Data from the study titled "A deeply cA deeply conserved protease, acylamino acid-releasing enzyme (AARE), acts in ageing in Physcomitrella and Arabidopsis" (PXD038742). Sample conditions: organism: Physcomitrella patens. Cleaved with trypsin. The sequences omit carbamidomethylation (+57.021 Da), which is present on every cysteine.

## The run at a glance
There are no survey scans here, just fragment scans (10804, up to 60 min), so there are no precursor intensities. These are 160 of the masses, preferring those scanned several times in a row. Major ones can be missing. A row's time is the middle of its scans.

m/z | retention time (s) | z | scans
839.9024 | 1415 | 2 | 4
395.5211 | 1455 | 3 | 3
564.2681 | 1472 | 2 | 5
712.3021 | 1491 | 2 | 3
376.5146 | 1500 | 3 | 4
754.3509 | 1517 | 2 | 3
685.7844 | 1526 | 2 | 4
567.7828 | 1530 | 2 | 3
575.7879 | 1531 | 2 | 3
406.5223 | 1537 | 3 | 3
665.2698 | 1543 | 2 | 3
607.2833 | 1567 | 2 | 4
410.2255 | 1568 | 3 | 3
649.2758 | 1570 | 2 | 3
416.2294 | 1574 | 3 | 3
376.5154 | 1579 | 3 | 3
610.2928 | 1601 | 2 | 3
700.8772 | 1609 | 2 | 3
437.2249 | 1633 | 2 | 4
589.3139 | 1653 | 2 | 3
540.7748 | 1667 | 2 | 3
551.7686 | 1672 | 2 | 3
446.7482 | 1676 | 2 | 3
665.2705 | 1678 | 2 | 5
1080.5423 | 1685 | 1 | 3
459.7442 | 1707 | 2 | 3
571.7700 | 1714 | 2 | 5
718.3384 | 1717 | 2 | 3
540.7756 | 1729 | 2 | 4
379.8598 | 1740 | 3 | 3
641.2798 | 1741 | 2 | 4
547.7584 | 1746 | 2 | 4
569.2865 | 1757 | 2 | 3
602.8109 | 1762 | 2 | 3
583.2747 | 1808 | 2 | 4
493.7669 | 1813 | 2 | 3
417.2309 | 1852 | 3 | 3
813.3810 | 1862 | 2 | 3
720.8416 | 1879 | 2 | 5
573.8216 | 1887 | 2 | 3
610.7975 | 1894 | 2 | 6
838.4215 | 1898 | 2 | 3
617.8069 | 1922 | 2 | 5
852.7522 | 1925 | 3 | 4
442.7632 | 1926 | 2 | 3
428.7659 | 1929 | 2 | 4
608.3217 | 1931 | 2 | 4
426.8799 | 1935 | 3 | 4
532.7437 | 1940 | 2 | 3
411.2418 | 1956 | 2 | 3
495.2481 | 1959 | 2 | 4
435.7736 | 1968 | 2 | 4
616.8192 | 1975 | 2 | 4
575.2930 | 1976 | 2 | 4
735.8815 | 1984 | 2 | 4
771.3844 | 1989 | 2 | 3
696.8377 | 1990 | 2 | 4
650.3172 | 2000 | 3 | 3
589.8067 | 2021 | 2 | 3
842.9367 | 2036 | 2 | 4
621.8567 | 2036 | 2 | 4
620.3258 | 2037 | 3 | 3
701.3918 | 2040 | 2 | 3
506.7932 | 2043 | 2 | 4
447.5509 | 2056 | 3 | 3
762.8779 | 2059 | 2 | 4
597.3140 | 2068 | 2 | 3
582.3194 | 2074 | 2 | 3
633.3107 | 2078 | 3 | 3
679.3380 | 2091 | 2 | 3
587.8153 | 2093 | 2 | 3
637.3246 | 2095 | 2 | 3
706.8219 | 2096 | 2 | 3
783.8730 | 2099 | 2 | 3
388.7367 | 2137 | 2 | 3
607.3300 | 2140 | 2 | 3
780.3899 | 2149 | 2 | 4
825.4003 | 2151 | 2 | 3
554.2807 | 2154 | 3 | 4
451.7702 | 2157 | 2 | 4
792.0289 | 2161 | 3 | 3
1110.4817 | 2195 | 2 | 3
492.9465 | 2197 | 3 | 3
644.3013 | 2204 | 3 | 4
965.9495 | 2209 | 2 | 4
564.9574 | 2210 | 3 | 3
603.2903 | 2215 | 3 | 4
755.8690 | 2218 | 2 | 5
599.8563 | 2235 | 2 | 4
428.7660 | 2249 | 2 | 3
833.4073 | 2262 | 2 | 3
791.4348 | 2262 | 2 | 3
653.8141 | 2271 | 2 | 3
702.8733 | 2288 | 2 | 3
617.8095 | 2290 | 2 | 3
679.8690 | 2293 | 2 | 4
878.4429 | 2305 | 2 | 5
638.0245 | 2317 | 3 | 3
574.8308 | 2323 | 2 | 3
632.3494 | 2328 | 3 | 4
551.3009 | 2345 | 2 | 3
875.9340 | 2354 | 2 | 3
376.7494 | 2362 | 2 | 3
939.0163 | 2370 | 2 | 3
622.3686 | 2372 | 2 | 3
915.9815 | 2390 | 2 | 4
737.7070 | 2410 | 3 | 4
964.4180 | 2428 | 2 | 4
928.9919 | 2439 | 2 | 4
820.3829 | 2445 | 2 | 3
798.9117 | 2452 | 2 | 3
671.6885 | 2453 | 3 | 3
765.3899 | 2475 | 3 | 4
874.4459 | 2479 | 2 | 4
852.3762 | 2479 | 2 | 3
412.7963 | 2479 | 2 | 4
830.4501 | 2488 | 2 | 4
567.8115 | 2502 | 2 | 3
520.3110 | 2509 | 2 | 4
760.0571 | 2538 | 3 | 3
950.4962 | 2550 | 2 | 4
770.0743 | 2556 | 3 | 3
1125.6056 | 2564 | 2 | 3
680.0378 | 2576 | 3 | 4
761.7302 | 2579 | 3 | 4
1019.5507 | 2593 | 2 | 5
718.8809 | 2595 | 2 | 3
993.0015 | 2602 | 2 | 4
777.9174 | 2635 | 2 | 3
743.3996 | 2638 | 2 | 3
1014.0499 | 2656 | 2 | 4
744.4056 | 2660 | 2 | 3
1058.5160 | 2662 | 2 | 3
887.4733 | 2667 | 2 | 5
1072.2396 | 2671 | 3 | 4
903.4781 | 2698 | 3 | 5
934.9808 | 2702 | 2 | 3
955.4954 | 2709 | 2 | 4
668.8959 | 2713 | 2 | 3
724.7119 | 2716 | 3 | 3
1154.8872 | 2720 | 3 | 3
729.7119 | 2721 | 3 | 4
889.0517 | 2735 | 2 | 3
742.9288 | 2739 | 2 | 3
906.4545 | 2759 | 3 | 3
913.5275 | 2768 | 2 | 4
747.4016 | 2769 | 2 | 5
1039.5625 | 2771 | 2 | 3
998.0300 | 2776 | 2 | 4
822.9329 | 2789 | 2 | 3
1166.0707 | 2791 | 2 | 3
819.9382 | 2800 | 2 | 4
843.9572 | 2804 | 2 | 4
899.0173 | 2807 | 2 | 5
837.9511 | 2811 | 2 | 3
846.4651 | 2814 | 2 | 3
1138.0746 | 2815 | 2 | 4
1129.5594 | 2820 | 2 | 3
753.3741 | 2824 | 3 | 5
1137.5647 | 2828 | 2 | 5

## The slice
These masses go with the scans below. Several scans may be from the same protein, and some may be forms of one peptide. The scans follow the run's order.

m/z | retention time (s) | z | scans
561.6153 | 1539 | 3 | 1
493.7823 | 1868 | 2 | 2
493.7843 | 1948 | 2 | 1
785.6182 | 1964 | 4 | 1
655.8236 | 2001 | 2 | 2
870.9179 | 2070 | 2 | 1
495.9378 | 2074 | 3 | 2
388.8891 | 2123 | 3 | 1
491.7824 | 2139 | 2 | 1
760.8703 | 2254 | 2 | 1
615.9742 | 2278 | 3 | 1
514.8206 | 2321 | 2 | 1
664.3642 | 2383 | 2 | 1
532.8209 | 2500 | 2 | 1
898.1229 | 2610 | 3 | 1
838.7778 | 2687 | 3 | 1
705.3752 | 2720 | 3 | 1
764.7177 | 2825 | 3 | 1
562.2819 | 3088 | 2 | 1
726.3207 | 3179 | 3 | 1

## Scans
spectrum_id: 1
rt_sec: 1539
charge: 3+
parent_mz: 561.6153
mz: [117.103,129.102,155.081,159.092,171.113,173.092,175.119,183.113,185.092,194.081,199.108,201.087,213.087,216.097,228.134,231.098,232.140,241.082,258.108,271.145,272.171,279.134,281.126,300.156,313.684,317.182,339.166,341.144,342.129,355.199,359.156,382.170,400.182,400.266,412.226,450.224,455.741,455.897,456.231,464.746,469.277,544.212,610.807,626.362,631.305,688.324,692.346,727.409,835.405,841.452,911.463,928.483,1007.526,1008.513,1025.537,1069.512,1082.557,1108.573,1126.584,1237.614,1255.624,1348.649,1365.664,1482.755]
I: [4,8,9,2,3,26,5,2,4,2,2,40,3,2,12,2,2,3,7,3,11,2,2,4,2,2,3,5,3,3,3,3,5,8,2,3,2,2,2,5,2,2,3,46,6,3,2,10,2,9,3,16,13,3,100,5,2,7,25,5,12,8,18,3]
Peak identities:
- y1 +R, 175.119
- y2 +P, 272.171
- y3 +K, 400.266
- y5 +PE, 626.362
- y5++, 313.684
- y6 +T, 727.409
- y7 +N, 841.452
- y8 +S, 928.483
- y8++, 464.746
- y9 +P, 1025.537
- y10 +T, 1126.584
- y11 +E, 1255.624
- y12++ +Q, 692.346
- y13 +V, 1482.755
- b2 +AE, 201.087
- b3 +V, 300.156
- y6-H2O++, 355.199
- y7-H2O++, 412.226
- y8-NH3, 911.463
- y8-H2O++, 455.741
- y8-NH3++, 456.231
- y9-H2O, 1007.526
- y9-NH3, 1008.513
- y10-H2O, 1108.573
- y11-H2O, 1237.614
- y12-H2O, 1365.664
- a2, 173.092
- internal-TP-CO, 171.113
- internal-PS, 185.092
- internal-TP, 199.108
- internal-ET-H2O, 213.087
- internal-NT, 216.097
- internal-VQ, 228.134
- internal-ET, 231.098
- internal-QE, 258.108
- internal-QET-H2O, 341.144
- internal-QET, 359.156
- internal-TPSN, 400.182
Candidates:
#1 AEVQETPSNTPEKPR: high
From: Uncharacterized protein (LOC112295762, A9SRP3, Physcomitrium patens)

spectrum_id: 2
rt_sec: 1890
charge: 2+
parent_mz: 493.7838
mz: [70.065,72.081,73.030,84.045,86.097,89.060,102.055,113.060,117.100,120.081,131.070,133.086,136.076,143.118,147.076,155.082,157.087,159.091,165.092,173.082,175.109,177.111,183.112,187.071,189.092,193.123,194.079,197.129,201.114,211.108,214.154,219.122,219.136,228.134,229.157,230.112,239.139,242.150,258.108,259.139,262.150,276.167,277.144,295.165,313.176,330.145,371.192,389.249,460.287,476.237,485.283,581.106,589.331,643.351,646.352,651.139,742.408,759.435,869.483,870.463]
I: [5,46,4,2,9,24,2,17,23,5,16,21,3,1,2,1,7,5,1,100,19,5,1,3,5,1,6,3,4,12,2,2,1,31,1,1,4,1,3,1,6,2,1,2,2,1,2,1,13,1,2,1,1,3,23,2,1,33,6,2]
Peak identities:
- y2 +TR, 276.167
- y3 +L, 389.249
- y4 +A, 460.287
- y5 +E, 589.331
- y5++, 295.165
- y6 +G, 646.352
- y7 +I, 759.435
- b2 +VQ, 228.134
- y2-NH3, 259.139
- y7-NH3, 742.408
- y8-H2O, 869.483
- y8-NH3, 870.463
- b2-NH3, 211.108
- internal-GEA, 258.108
- internal-IGEA, 371.192
- immonium V, 72.081
- immonium E-H2O, 84.045
- immonium L/I, 86.097
- immonium E, 102.055
Candidates:
#1 VQIGEALTR: high
From: Uncharacterized protein (LOC112295762, A9SRP3, Physcomitrium patens)

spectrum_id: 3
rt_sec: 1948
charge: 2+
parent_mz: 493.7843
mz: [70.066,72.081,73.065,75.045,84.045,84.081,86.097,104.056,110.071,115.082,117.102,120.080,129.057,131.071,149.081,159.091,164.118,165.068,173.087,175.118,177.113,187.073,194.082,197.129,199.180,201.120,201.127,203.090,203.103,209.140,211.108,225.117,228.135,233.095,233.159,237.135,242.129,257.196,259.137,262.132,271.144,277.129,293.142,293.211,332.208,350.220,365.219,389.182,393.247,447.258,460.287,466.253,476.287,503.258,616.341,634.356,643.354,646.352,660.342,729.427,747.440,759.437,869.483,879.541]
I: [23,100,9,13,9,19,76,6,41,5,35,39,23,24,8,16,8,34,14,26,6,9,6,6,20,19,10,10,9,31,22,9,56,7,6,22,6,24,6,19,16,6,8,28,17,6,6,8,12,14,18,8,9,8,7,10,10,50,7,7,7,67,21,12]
Same precursor as scan 2. Shared peaks include that scan's b2, y4, y6 and y7.
Peak identities:
- y1 +R, 175.118
- y4 +ALT, 460.287
- y6 +GE, 646.352
- y7 +I, 759.437
- b2 +VQ, 228.135
- y2-NH3, 259.137
- y8-H2O, 869.483
- b2-NH3, 211.108
- immonium V, 72.081
- immonium E-H2O, 84.045
- immonium L/I, 86.097
Candidates:
#1 VQIGEALTR: high
From: Uncharacterized protein (LOC112295762, A9SRP3, Physcomitrium patens)
Looks chimeric with: HVLPSGFVK, 2+, precursor 492.29. Ions: b2 237.135, b3 350.220, y3 393.247, y6 634.356, y7 747.440

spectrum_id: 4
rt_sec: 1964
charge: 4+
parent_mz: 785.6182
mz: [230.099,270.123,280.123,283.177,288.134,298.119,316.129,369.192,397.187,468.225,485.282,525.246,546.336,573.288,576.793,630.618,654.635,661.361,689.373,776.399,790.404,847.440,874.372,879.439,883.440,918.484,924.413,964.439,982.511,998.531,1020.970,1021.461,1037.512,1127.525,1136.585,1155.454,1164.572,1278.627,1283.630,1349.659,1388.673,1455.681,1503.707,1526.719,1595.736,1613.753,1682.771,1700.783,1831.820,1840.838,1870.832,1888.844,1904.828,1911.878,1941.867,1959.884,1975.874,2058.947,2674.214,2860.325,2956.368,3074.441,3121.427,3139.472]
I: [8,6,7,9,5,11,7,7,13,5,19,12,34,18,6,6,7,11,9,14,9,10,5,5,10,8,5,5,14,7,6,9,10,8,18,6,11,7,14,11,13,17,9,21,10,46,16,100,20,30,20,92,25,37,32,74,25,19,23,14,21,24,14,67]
Peak identities: -
Candidates: unidentified

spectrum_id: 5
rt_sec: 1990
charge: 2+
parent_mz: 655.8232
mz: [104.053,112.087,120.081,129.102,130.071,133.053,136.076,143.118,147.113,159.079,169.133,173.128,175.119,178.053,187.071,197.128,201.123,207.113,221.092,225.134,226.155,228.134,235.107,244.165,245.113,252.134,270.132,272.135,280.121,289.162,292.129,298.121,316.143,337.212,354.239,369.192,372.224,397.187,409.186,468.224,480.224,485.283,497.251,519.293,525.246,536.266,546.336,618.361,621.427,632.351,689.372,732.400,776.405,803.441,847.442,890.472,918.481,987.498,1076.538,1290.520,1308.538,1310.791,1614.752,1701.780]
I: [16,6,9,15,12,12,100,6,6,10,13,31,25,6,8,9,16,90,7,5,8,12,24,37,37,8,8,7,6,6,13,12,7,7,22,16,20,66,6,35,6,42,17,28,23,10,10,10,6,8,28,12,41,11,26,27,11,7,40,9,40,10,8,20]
Peak identities:
- y1 +R, 175.119
- y2 +N, 289.162
- y7, 803.441
- y8 +S, 890.472
- y10 +GE, 1076.538
- b2 +FS, 235.107
- b3 +G, 292.129
- y2-NH3, 272.135
- a2, 207.113
- immonium R-NH3, 112.087
- immonium F, 120.081
Candidates:
#1 FSGESVSSLQNR: high
From: Dipeptidyl peptidase 3 (LOC112286215, A0A7I4EII4, Physcomitrium patens)

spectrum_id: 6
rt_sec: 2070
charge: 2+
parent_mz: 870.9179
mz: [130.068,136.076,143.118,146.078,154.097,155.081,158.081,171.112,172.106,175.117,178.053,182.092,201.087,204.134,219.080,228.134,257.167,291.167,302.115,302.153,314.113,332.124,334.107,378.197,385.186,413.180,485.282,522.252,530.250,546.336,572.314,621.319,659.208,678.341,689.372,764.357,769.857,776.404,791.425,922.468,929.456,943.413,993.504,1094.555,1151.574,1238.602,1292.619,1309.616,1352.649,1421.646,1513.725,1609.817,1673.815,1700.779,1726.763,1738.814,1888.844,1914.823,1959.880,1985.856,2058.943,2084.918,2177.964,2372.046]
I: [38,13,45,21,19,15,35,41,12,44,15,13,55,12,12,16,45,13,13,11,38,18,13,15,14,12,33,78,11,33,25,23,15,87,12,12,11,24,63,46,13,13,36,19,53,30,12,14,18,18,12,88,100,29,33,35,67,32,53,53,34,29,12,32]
Peak identities:
- y2 +GK, 204.134
- y3 +S, 291.167
- y4 +S, 378.197
- y6 +GS, 522.252
- y7 +V, 621.319
- y8 +G, 678.341
- y9 +L, 791.425
- y10 +M, 922.468
- y11 +A, 993.504
- y12 +T, 1094.555
- y13 +G, 1151.574
- y14 +S, 1238.602
- y15 +N, 1352.649
- b2 +AV, 171.112
- b3 +M, 302.153
- a2, 143.118
Candidates:
#1 AVMSNSGTAMLGVGSSSGK: high
From: Uncharacterized protein (LOC112295762, A9SRP3, Physcomitrium patens)

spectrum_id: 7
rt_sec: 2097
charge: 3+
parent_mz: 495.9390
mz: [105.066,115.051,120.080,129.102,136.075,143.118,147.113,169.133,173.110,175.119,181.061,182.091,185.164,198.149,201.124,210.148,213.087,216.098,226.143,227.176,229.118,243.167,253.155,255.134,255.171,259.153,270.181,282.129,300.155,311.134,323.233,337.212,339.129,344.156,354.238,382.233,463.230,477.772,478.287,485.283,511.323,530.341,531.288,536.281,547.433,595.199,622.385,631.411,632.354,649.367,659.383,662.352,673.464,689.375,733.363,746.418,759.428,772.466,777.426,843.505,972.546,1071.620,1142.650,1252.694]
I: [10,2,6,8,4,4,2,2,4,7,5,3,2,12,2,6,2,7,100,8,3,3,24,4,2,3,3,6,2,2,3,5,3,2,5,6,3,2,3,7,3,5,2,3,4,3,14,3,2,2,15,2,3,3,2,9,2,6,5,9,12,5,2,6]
Peak identities:
- y1 +K, 147.113
- y4 +NLR, 530.341
- y5 +E, 659.383
- y6 +I, 772.466
- y7 +A, 843.505
- y8 +E, 972.546
- y9 +V, 1071.620
- y10 +A, 1142.650
- b2 +SQ, 216.098
- b3 +Q, 344.156
- y1-H2O, 129.102
- y8-H2O++, 477.772
- y11-H2O, 1252.694
Candidates:
#1 SQQAVEAIENLRK: high
From: Uncharacterized protein (LOC112295762, A9SRP3, Physcomitrium patens)

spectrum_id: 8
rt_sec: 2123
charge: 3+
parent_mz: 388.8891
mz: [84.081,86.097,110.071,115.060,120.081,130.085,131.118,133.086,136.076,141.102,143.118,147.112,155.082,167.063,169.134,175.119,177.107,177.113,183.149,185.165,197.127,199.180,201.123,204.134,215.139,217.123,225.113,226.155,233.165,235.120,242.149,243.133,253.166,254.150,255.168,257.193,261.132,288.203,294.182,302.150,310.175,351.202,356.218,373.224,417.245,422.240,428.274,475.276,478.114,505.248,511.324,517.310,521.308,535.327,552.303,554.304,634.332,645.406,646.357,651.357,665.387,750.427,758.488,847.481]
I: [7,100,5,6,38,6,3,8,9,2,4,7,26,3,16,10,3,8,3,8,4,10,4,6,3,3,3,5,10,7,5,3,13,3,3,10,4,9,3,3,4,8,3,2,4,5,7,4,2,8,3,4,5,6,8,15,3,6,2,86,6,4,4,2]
Peak identities:
- y1 +R, 175.119
- y2 +L, 288.203
- y3 +E, 417.245
- y4 +H, 554.304
- y5 +P, 651.357
- y6 +V, 750.427
- y7 +P, 847.481
- y5-NH3, 634.332
- a2, 233.165
- internal-GP, 155.082
- internal-PV-CO, 169.134
- internal-PV, 197.127
- internal-EL-CO, 215.139
- internal-PH, 235.120
- internal-EL, 243.133
- internal-GPV, 254.150
- internal-PVP, 294.182
- internal-FGP, 302.150
- internal-GPVP, 351.202
- immonium L/I, 86.097
- immonium H, 110.071
- immonium F, 120.081
Candidates:
#1 IFGPVPHELR: high
From: 50S ribosomal protein L14 (LOC112279481, A0A2K1LBP7, Physcomitrium patens)

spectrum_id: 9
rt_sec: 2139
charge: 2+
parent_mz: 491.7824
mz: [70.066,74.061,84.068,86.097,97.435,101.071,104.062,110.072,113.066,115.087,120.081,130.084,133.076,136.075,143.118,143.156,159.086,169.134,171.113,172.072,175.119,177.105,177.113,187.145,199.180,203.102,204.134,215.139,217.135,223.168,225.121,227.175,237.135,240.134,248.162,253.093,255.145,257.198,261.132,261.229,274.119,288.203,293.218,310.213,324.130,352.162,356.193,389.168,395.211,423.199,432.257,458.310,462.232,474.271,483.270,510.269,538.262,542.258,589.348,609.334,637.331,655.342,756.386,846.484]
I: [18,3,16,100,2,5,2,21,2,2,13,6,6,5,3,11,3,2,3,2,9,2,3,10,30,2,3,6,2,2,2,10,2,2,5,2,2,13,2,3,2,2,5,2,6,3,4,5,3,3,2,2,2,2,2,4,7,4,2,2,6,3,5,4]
Peak identities:
- y3 +HVT, 356.193
- y5 +AD, 542.258
- y6 +L, 655.342
- y7 +T, 756.386
- b2 +IL, 227.175
- b8++, 432.257
- y6-H2O, 637.331
- b3-H2O, 310.213
- a2, 199.180
- p-NH3++, 483.270
- internal-LT-CO, 187.145
- internal-LT, 215.139
- internal-HV, 237.135
- internal-DH, 253.093
- internal-ADH, 324.130
- internal-DHV, 352.162
- internal-ADHV, 423.199
- immonium T, 74.061
- immonium L/I, 86.097
- immonium H, 110.072
Candidates:
#1 ILTLADHVT: high
From: 50S ribosomal protein L14 (LOC112279481, A0A2K1LBP7, Physcomitrium patens)

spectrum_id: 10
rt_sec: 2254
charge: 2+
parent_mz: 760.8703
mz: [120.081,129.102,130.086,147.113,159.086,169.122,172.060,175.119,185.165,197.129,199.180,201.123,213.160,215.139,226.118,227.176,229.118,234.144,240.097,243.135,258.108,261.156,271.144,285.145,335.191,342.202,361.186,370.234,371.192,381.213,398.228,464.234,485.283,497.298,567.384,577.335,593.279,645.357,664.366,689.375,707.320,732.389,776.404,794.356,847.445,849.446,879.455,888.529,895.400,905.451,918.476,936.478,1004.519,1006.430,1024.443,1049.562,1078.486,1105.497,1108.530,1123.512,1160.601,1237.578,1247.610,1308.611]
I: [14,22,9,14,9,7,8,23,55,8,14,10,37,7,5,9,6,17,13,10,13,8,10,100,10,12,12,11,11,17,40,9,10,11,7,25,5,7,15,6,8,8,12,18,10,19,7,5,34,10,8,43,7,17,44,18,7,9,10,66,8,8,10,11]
Peak identities: -
Candidates: no confident match
A peptide near this m/z would explain some peaks: VLEQLSGQSPVFSK, 2+, precursor 759.91. Ions: y1 147.113, b2 213.160, y2 234.144, b3 342.202, y3 381.213, y5 577.335, y6 664.366, y8 849.446, y9 936.478, y10 1049.562

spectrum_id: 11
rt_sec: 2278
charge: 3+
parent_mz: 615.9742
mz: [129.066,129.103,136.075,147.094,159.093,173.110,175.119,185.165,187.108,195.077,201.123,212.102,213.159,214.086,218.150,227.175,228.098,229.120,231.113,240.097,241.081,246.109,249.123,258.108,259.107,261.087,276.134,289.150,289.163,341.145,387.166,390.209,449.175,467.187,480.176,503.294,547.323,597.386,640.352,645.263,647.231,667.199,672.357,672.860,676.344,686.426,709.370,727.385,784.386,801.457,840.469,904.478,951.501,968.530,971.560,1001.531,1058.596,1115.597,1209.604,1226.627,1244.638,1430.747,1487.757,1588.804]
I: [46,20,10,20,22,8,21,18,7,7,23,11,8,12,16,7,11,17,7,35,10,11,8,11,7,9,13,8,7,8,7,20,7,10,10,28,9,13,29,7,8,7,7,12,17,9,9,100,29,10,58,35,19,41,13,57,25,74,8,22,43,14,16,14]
Peak identities:
- y1 +R, 175.119
- y2 +N, 289.163
- y3 +T, 390.209
- y4 +L, 503.294
- y5 +H, 640.352
- y6 +S, 727.385
- y7 +I, 840.469
- y8 +Q, 968.530
- y9 +F, 1115.597
- y10 +E, 1244.638
- y11++ +V, 672.357
- y12 +S, 1430.747
- y13 +G, 1487.757
- y14 +T, 1588.804
- b2 +EQ, 258.108
- y6-H2O, 709.370
- y8-NH3, 951.501
- y10-H2O, 1226.627
- b2-H2O, 240.097
- b2-NH3, 241.081
- b3-H2O, 341.145
- internal-SV, 187.108
- internal-IS, 201.123
- internal-TGS-H2O, 228.098
- internal-VE, 229.120
- internal-TGS, 246.109
- internal-FQ, 276.134
Candidates:
#1 EQTGSVEFQISHLTNR: high
From: Small ribosomal subunit protein uS15c (rps15, Q6YXP6, Physcomitrium patens)

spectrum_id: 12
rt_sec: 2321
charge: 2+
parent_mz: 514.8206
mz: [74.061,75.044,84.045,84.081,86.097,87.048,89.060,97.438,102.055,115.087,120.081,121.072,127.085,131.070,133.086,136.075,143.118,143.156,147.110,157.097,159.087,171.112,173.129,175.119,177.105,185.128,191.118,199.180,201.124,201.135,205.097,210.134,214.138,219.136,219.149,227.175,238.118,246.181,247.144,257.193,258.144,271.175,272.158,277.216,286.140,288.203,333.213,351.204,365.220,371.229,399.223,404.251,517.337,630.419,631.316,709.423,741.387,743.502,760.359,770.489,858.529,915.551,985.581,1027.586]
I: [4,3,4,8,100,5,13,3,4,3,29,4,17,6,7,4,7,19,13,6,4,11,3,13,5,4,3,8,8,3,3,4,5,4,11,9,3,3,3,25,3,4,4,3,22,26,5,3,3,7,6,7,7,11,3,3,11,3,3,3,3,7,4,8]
Peak identities:
- y2 +VK, 246.181
- y3 +S, 333.213
- y4 +A, 404.251
- y5 +I, 517.337
- y6 +I, 630.419
- y7 +I, 743.502
- y8 +D, 858.529
- y9 +G, 915.551
- b2 +IG, 171.112
- b3 +D, 286.140
- b4 +I, 399.223
- a2, 143.118
- a3, 258.144
- a4, 371.229
- immonium K-NH3, 84.081
- immonium L/I, 86.097
Candidates:
#1 IGDIIIASVK: high
From: 50S ribosomal protein L14 (LOC112279481, A0A2K1LBP7, Physcomitrium patens)

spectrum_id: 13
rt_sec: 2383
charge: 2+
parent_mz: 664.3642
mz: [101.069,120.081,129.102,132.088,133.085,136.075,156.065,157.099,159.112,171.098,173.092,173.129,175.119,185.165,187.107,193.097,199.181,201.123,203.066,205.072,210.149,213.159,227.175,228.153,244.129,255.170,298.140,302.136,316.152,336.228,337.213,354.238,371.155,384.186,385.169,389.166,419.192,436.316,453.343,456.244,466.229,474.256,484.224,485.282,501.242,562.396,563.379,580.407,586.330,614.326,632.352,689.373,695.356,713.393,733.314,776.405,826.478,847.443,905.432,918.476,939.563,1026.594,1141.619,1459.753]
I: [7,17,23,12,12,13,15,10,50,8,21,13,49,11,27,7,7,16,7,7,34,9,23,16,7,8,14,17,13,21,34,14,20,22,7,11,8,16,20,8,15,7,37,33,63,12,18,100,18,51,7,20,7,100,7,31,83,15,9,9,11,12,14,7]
Peak identities:
- y1 +R, 175.119
- y4 +PND, 501.242
- y5 +I, 614.326
- y6 +V, 713.393
- y7 +I, 826.478
- y8 +L, 939.563
- y9 +S, 1026.594
- y10 +D, 1141.619
- b2 +SV, 187.107
- b3 +D, 302.136
- b4 +S, 389.166
- b4-H2O, 371.155
- a2, 159.112
- internal-SL-CO, 173.129
- internal-IV-CO, 185.165
- internal-LI-CO, 199.181
- internal-SL, 201.123
- internal-DS, 203.066
- internal-IV, 213.159
- internal-LI, 227.175
- internal-DSL-H2O, 298.140
- internal-DSL, 316.152
Candidates:
#1 SVDSLIVIPNDR: high
From: Uncharacterized protein (LOC112295762, A9SRP3, Physcomitrium patens)

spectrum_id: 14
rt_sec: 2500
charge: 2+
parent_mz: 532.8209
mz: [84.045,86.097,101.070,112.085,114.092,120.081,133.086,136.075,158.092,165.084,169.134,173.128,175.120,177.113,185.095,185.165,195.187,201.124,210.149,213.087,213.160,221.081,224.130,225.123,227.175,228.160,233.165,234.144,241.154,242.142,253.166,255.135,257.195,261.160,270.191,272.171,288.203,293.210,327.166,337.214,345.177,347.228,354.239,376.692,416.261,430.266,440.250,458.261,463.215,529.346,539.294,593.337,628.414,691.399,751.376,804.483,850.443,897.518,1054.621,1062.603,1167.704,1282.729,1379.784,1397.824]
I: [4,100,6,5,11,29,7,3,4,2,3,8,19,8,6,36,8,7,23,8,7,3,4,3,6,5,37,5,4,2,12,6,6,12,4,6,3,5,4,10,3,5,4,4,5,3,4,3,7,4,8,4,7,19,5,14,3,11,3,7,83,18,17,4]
Peak identities:
- y2 +SK, 234.144
- y3 +L, 347.228
- y7, 691.399
- y8 +I, 804.483
- b2 +LF, 261.160
- a2, 233.165
- internal-IGSS, 345.177
- immonium L/I, 86.097
- immonium F, 120.081
Candidates:
#1 LFIGSSLLSK: fairly high
From: Small ribosomal subunit protein uS15c (rps15, Q6YXP6, Physcomitrium patens)

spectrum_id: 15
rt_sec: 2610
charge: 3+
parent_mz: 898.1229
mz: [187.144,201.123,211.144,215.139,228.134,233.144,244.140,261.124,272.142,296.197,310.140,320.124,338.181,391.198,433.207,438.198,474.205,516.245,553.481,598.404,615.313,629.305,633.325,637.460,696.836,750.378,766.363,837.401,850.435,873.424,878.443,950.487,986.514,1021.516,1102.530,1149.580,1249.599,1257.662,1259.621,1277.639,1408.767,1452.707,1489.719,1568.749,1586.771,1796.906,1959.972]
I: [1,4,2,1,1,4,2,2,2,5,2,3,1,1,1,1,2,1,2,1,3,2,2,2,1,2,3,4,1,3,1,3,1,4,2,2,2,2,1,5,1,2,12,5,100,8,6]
Peak identities: -
Candidates: none found

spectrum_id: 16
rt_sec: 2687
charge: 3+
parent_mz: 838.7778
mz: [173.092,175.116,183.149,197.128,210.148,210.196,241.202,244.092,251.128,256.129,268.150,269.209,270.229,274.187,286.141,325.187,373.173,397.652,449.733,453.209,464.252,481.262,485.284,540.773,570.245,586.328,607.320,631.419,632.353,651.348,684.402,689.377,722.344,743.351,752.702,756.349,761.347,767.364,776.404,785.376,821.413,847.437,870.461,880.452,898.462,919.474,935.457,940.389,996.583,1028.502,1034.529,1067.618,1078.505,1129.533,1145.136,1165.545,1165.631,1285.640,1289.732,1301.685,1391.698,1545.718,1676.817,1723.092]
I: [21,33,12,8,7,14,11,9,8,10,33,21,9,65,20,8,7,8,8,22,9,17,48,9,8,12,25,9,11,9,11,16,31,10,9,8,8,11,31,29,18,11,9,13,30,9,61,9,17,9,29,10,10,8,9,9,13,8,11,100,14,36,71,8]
Peak identities:
- y1 +R, 175.116
- y2 +V, 274.187
- y5 +FAD, 607.320
- y6 +D, 722.344
- y7 +V, 821.413
- y8 +N, 935.457
- y9 +V, 1034.529
- y12 +PGL, 1301.685
- y12++, 651.348
- b8, 785.376
- b9 +I, 898.462
- b5-NH3, 453.209
- b8-H2O, 767.364
- b9-H2O, 880.452
- a9, 870.461
- internal-TPG, 256.129
- internal-ADV, 286.141
- internal-GISD, 373.173
Candidates:
#1 QGVQGISDIITTPGLVNVDFADVR: fairly high
From: Uncharacterized protein (LOC112295762, A9SRP3, Physcomitrium patens)

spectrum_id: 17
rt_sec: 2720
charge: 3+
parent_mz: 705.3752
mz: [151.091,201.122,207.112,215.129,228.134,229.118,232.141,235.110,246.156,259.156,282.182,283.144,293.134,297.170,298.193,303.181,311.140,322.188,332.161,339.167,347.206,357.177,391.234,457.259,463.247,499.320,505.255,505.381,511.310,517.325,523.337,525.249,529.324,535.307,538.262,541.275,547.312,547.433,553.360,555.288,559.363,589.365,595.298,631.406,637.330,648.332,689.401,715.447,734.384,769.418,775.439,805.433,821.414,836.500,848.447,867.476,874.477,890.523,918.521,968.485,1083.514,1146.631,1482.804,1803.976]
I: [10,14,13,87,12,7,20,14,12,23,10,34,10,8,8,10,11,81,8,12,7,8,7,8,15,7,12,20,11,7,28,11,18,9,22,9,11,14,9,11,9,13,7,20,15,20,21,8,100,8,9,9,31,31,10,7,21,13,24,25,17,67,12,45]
Peak identities:
- y2 +FR, 322.188
- y4 +TD, 538.262
- y5 +V, 637.330
- y6 +P, 734.384
- y7 +S, 821.414
- y8 +F, 968.485
- y9 +D, 1083.514
- y16, 1803.976
- b2 +FY, 311.140
- b5 +AGR, 595.298
- b7 +PI, 805.433
- b8 +I, 918.521
- b10 +LD, 1146.631
- a2, 283.144
- a8, 890.523
- internal-VT, 201.122
- internal-LD, 229.118
- internal-FSP, 332.161
Candidates:
#1 FYAGRPIILDFSPVTDFR: high
From: Uncharacterized protein (LOC112277437, A0A2K1IDD0, Physcomitrium patens)

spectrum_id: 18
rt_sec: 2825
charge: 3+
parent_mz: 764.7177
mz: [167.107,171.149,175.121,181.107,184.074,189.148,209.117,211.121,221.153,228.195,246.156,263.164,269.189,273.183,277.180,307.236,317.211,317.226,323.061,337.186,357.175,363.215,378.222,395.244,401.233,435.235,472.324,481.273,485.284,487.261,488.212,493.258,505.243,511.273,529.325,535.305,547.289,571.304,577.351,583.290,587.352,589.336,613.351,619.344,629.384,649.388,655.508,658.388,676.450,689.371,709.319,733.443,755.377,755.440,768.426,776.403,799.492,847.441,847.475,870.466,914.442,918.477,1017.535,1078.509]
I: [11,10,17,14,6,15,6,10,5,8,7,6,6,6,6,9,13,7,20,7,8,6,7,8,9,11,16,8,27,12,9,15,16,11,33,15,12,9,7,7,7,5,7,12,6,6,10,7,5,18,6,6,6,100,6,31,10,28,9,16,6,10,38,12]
Peak identities: -
Candidates: none found
A peptide near this m/z would explain some peaks: TM[Oxidation]PGVTAPFENIFDPADLLAR, 3+, precursor 764.38. Ions: y1 175.121, y2 246.156, y4 472.324, y5 587.352, y6 658.388, y7 755.440, y8 870.466, y9 1017.535

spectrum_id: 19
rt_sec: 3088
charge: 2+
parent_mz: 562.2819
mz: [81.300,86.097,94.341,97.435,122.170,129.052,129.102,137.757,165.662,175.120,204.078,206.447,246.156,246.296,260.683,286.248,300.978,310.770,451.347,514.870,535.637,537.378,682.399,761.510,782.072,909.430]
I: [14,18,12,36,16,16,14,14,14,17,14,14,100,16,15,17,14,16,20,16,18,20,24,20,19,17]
Peak identities: -
Candidates: no reliable match

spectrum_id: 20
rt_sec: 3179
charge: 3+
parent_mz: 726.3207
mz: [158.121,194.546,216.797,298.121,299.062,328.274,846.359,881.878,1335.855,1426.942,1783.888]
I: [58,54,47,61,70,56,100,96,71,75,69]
Peak identities: -
Candidates: unassigned

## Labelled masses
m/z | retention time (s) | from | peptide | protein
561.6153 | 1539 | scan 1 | AEVQETPSNTPEKPR | Uncharacterized protein (A9SRP3)
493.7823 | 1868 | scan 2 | VQIGEALTR | Uncharacterized protein (A9SRP3)
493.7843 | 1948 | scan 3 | VQIGEALTR | Uncharacterized protein (A9SRP3)
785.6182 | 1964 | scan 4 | unknown | -
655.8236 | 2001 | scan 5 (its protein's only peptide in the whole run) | FSGESVSSLQNR | Dipeptidyl peptidase 3 (A0A7I4EII4) (rests on one peptide)
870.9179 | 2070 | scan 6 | AVMSNSGTAMLGVGSSSGK | Uncharacterized protein (A9SRP3)
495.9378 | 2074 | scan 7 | SQQAVEAIENLRK | Uncharacterized protein (A9SRP3)
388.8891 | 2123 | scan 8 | IFGPVPHELR | 50S ribosomal protein L14 (A0A2K1LBP7)
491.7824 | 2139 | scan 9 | ILTLADHVT | 50S ribosomal protein L14 (A0A2K1LBP7)
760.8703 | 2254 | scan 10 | unknown | -
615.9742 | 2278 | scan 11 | EQTGSVEFQISHLTNR | rps15
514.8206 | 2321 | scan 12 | IGDIIIASVK | 50S ribosomal protein L14 (A0A2K1LBP7)
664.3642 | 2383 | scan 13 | SVDSLIVIPNDR | Uncharacterized protein (A9SRP3)
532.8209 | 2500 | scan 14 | LFIGSSLLSK | rps15
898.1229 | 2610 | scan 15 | unknown | -
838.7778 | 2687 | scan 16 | QGVQGISDIITTPGLVNVDFADVR | Uncharacterized protein (A9SRP3)
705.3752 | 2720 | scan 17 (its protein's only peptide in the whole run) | FYAGRPIILDFSPVTDFR | Uncharacterized protein (A0A2K1IDD0) (rests on one peptide)
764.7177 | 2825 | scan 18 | unknown | -
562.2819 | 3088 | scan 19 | unknown | -
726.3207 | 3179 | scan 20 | unknown | -

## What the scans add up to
- Scans 1, 2, 3, 6, 7, 13 and 16: 6 peptides of Uncharacterized protein (LOC112295762, A9SRP3, Physcomitrium patens). These scans cover residues 139-147, 224-248, 272-314 and 411-425 of its 443 residues.
- Scans 8, 9 and 12: 3 peptides of 50S ribosomal protein L14 (LOC112279481, A0A2K1LBP7, Physcomitrium patens). These scans cover residues 84-93, 147-156 and 163-171 of its 171 residues.
- Scans 11 and 14: 2 peptides of Small ribosomal subunit protein uS15c (rps15, Q6YXP6, Physcomitrium patens). These scans cover residues 5-30 of its 88 residues.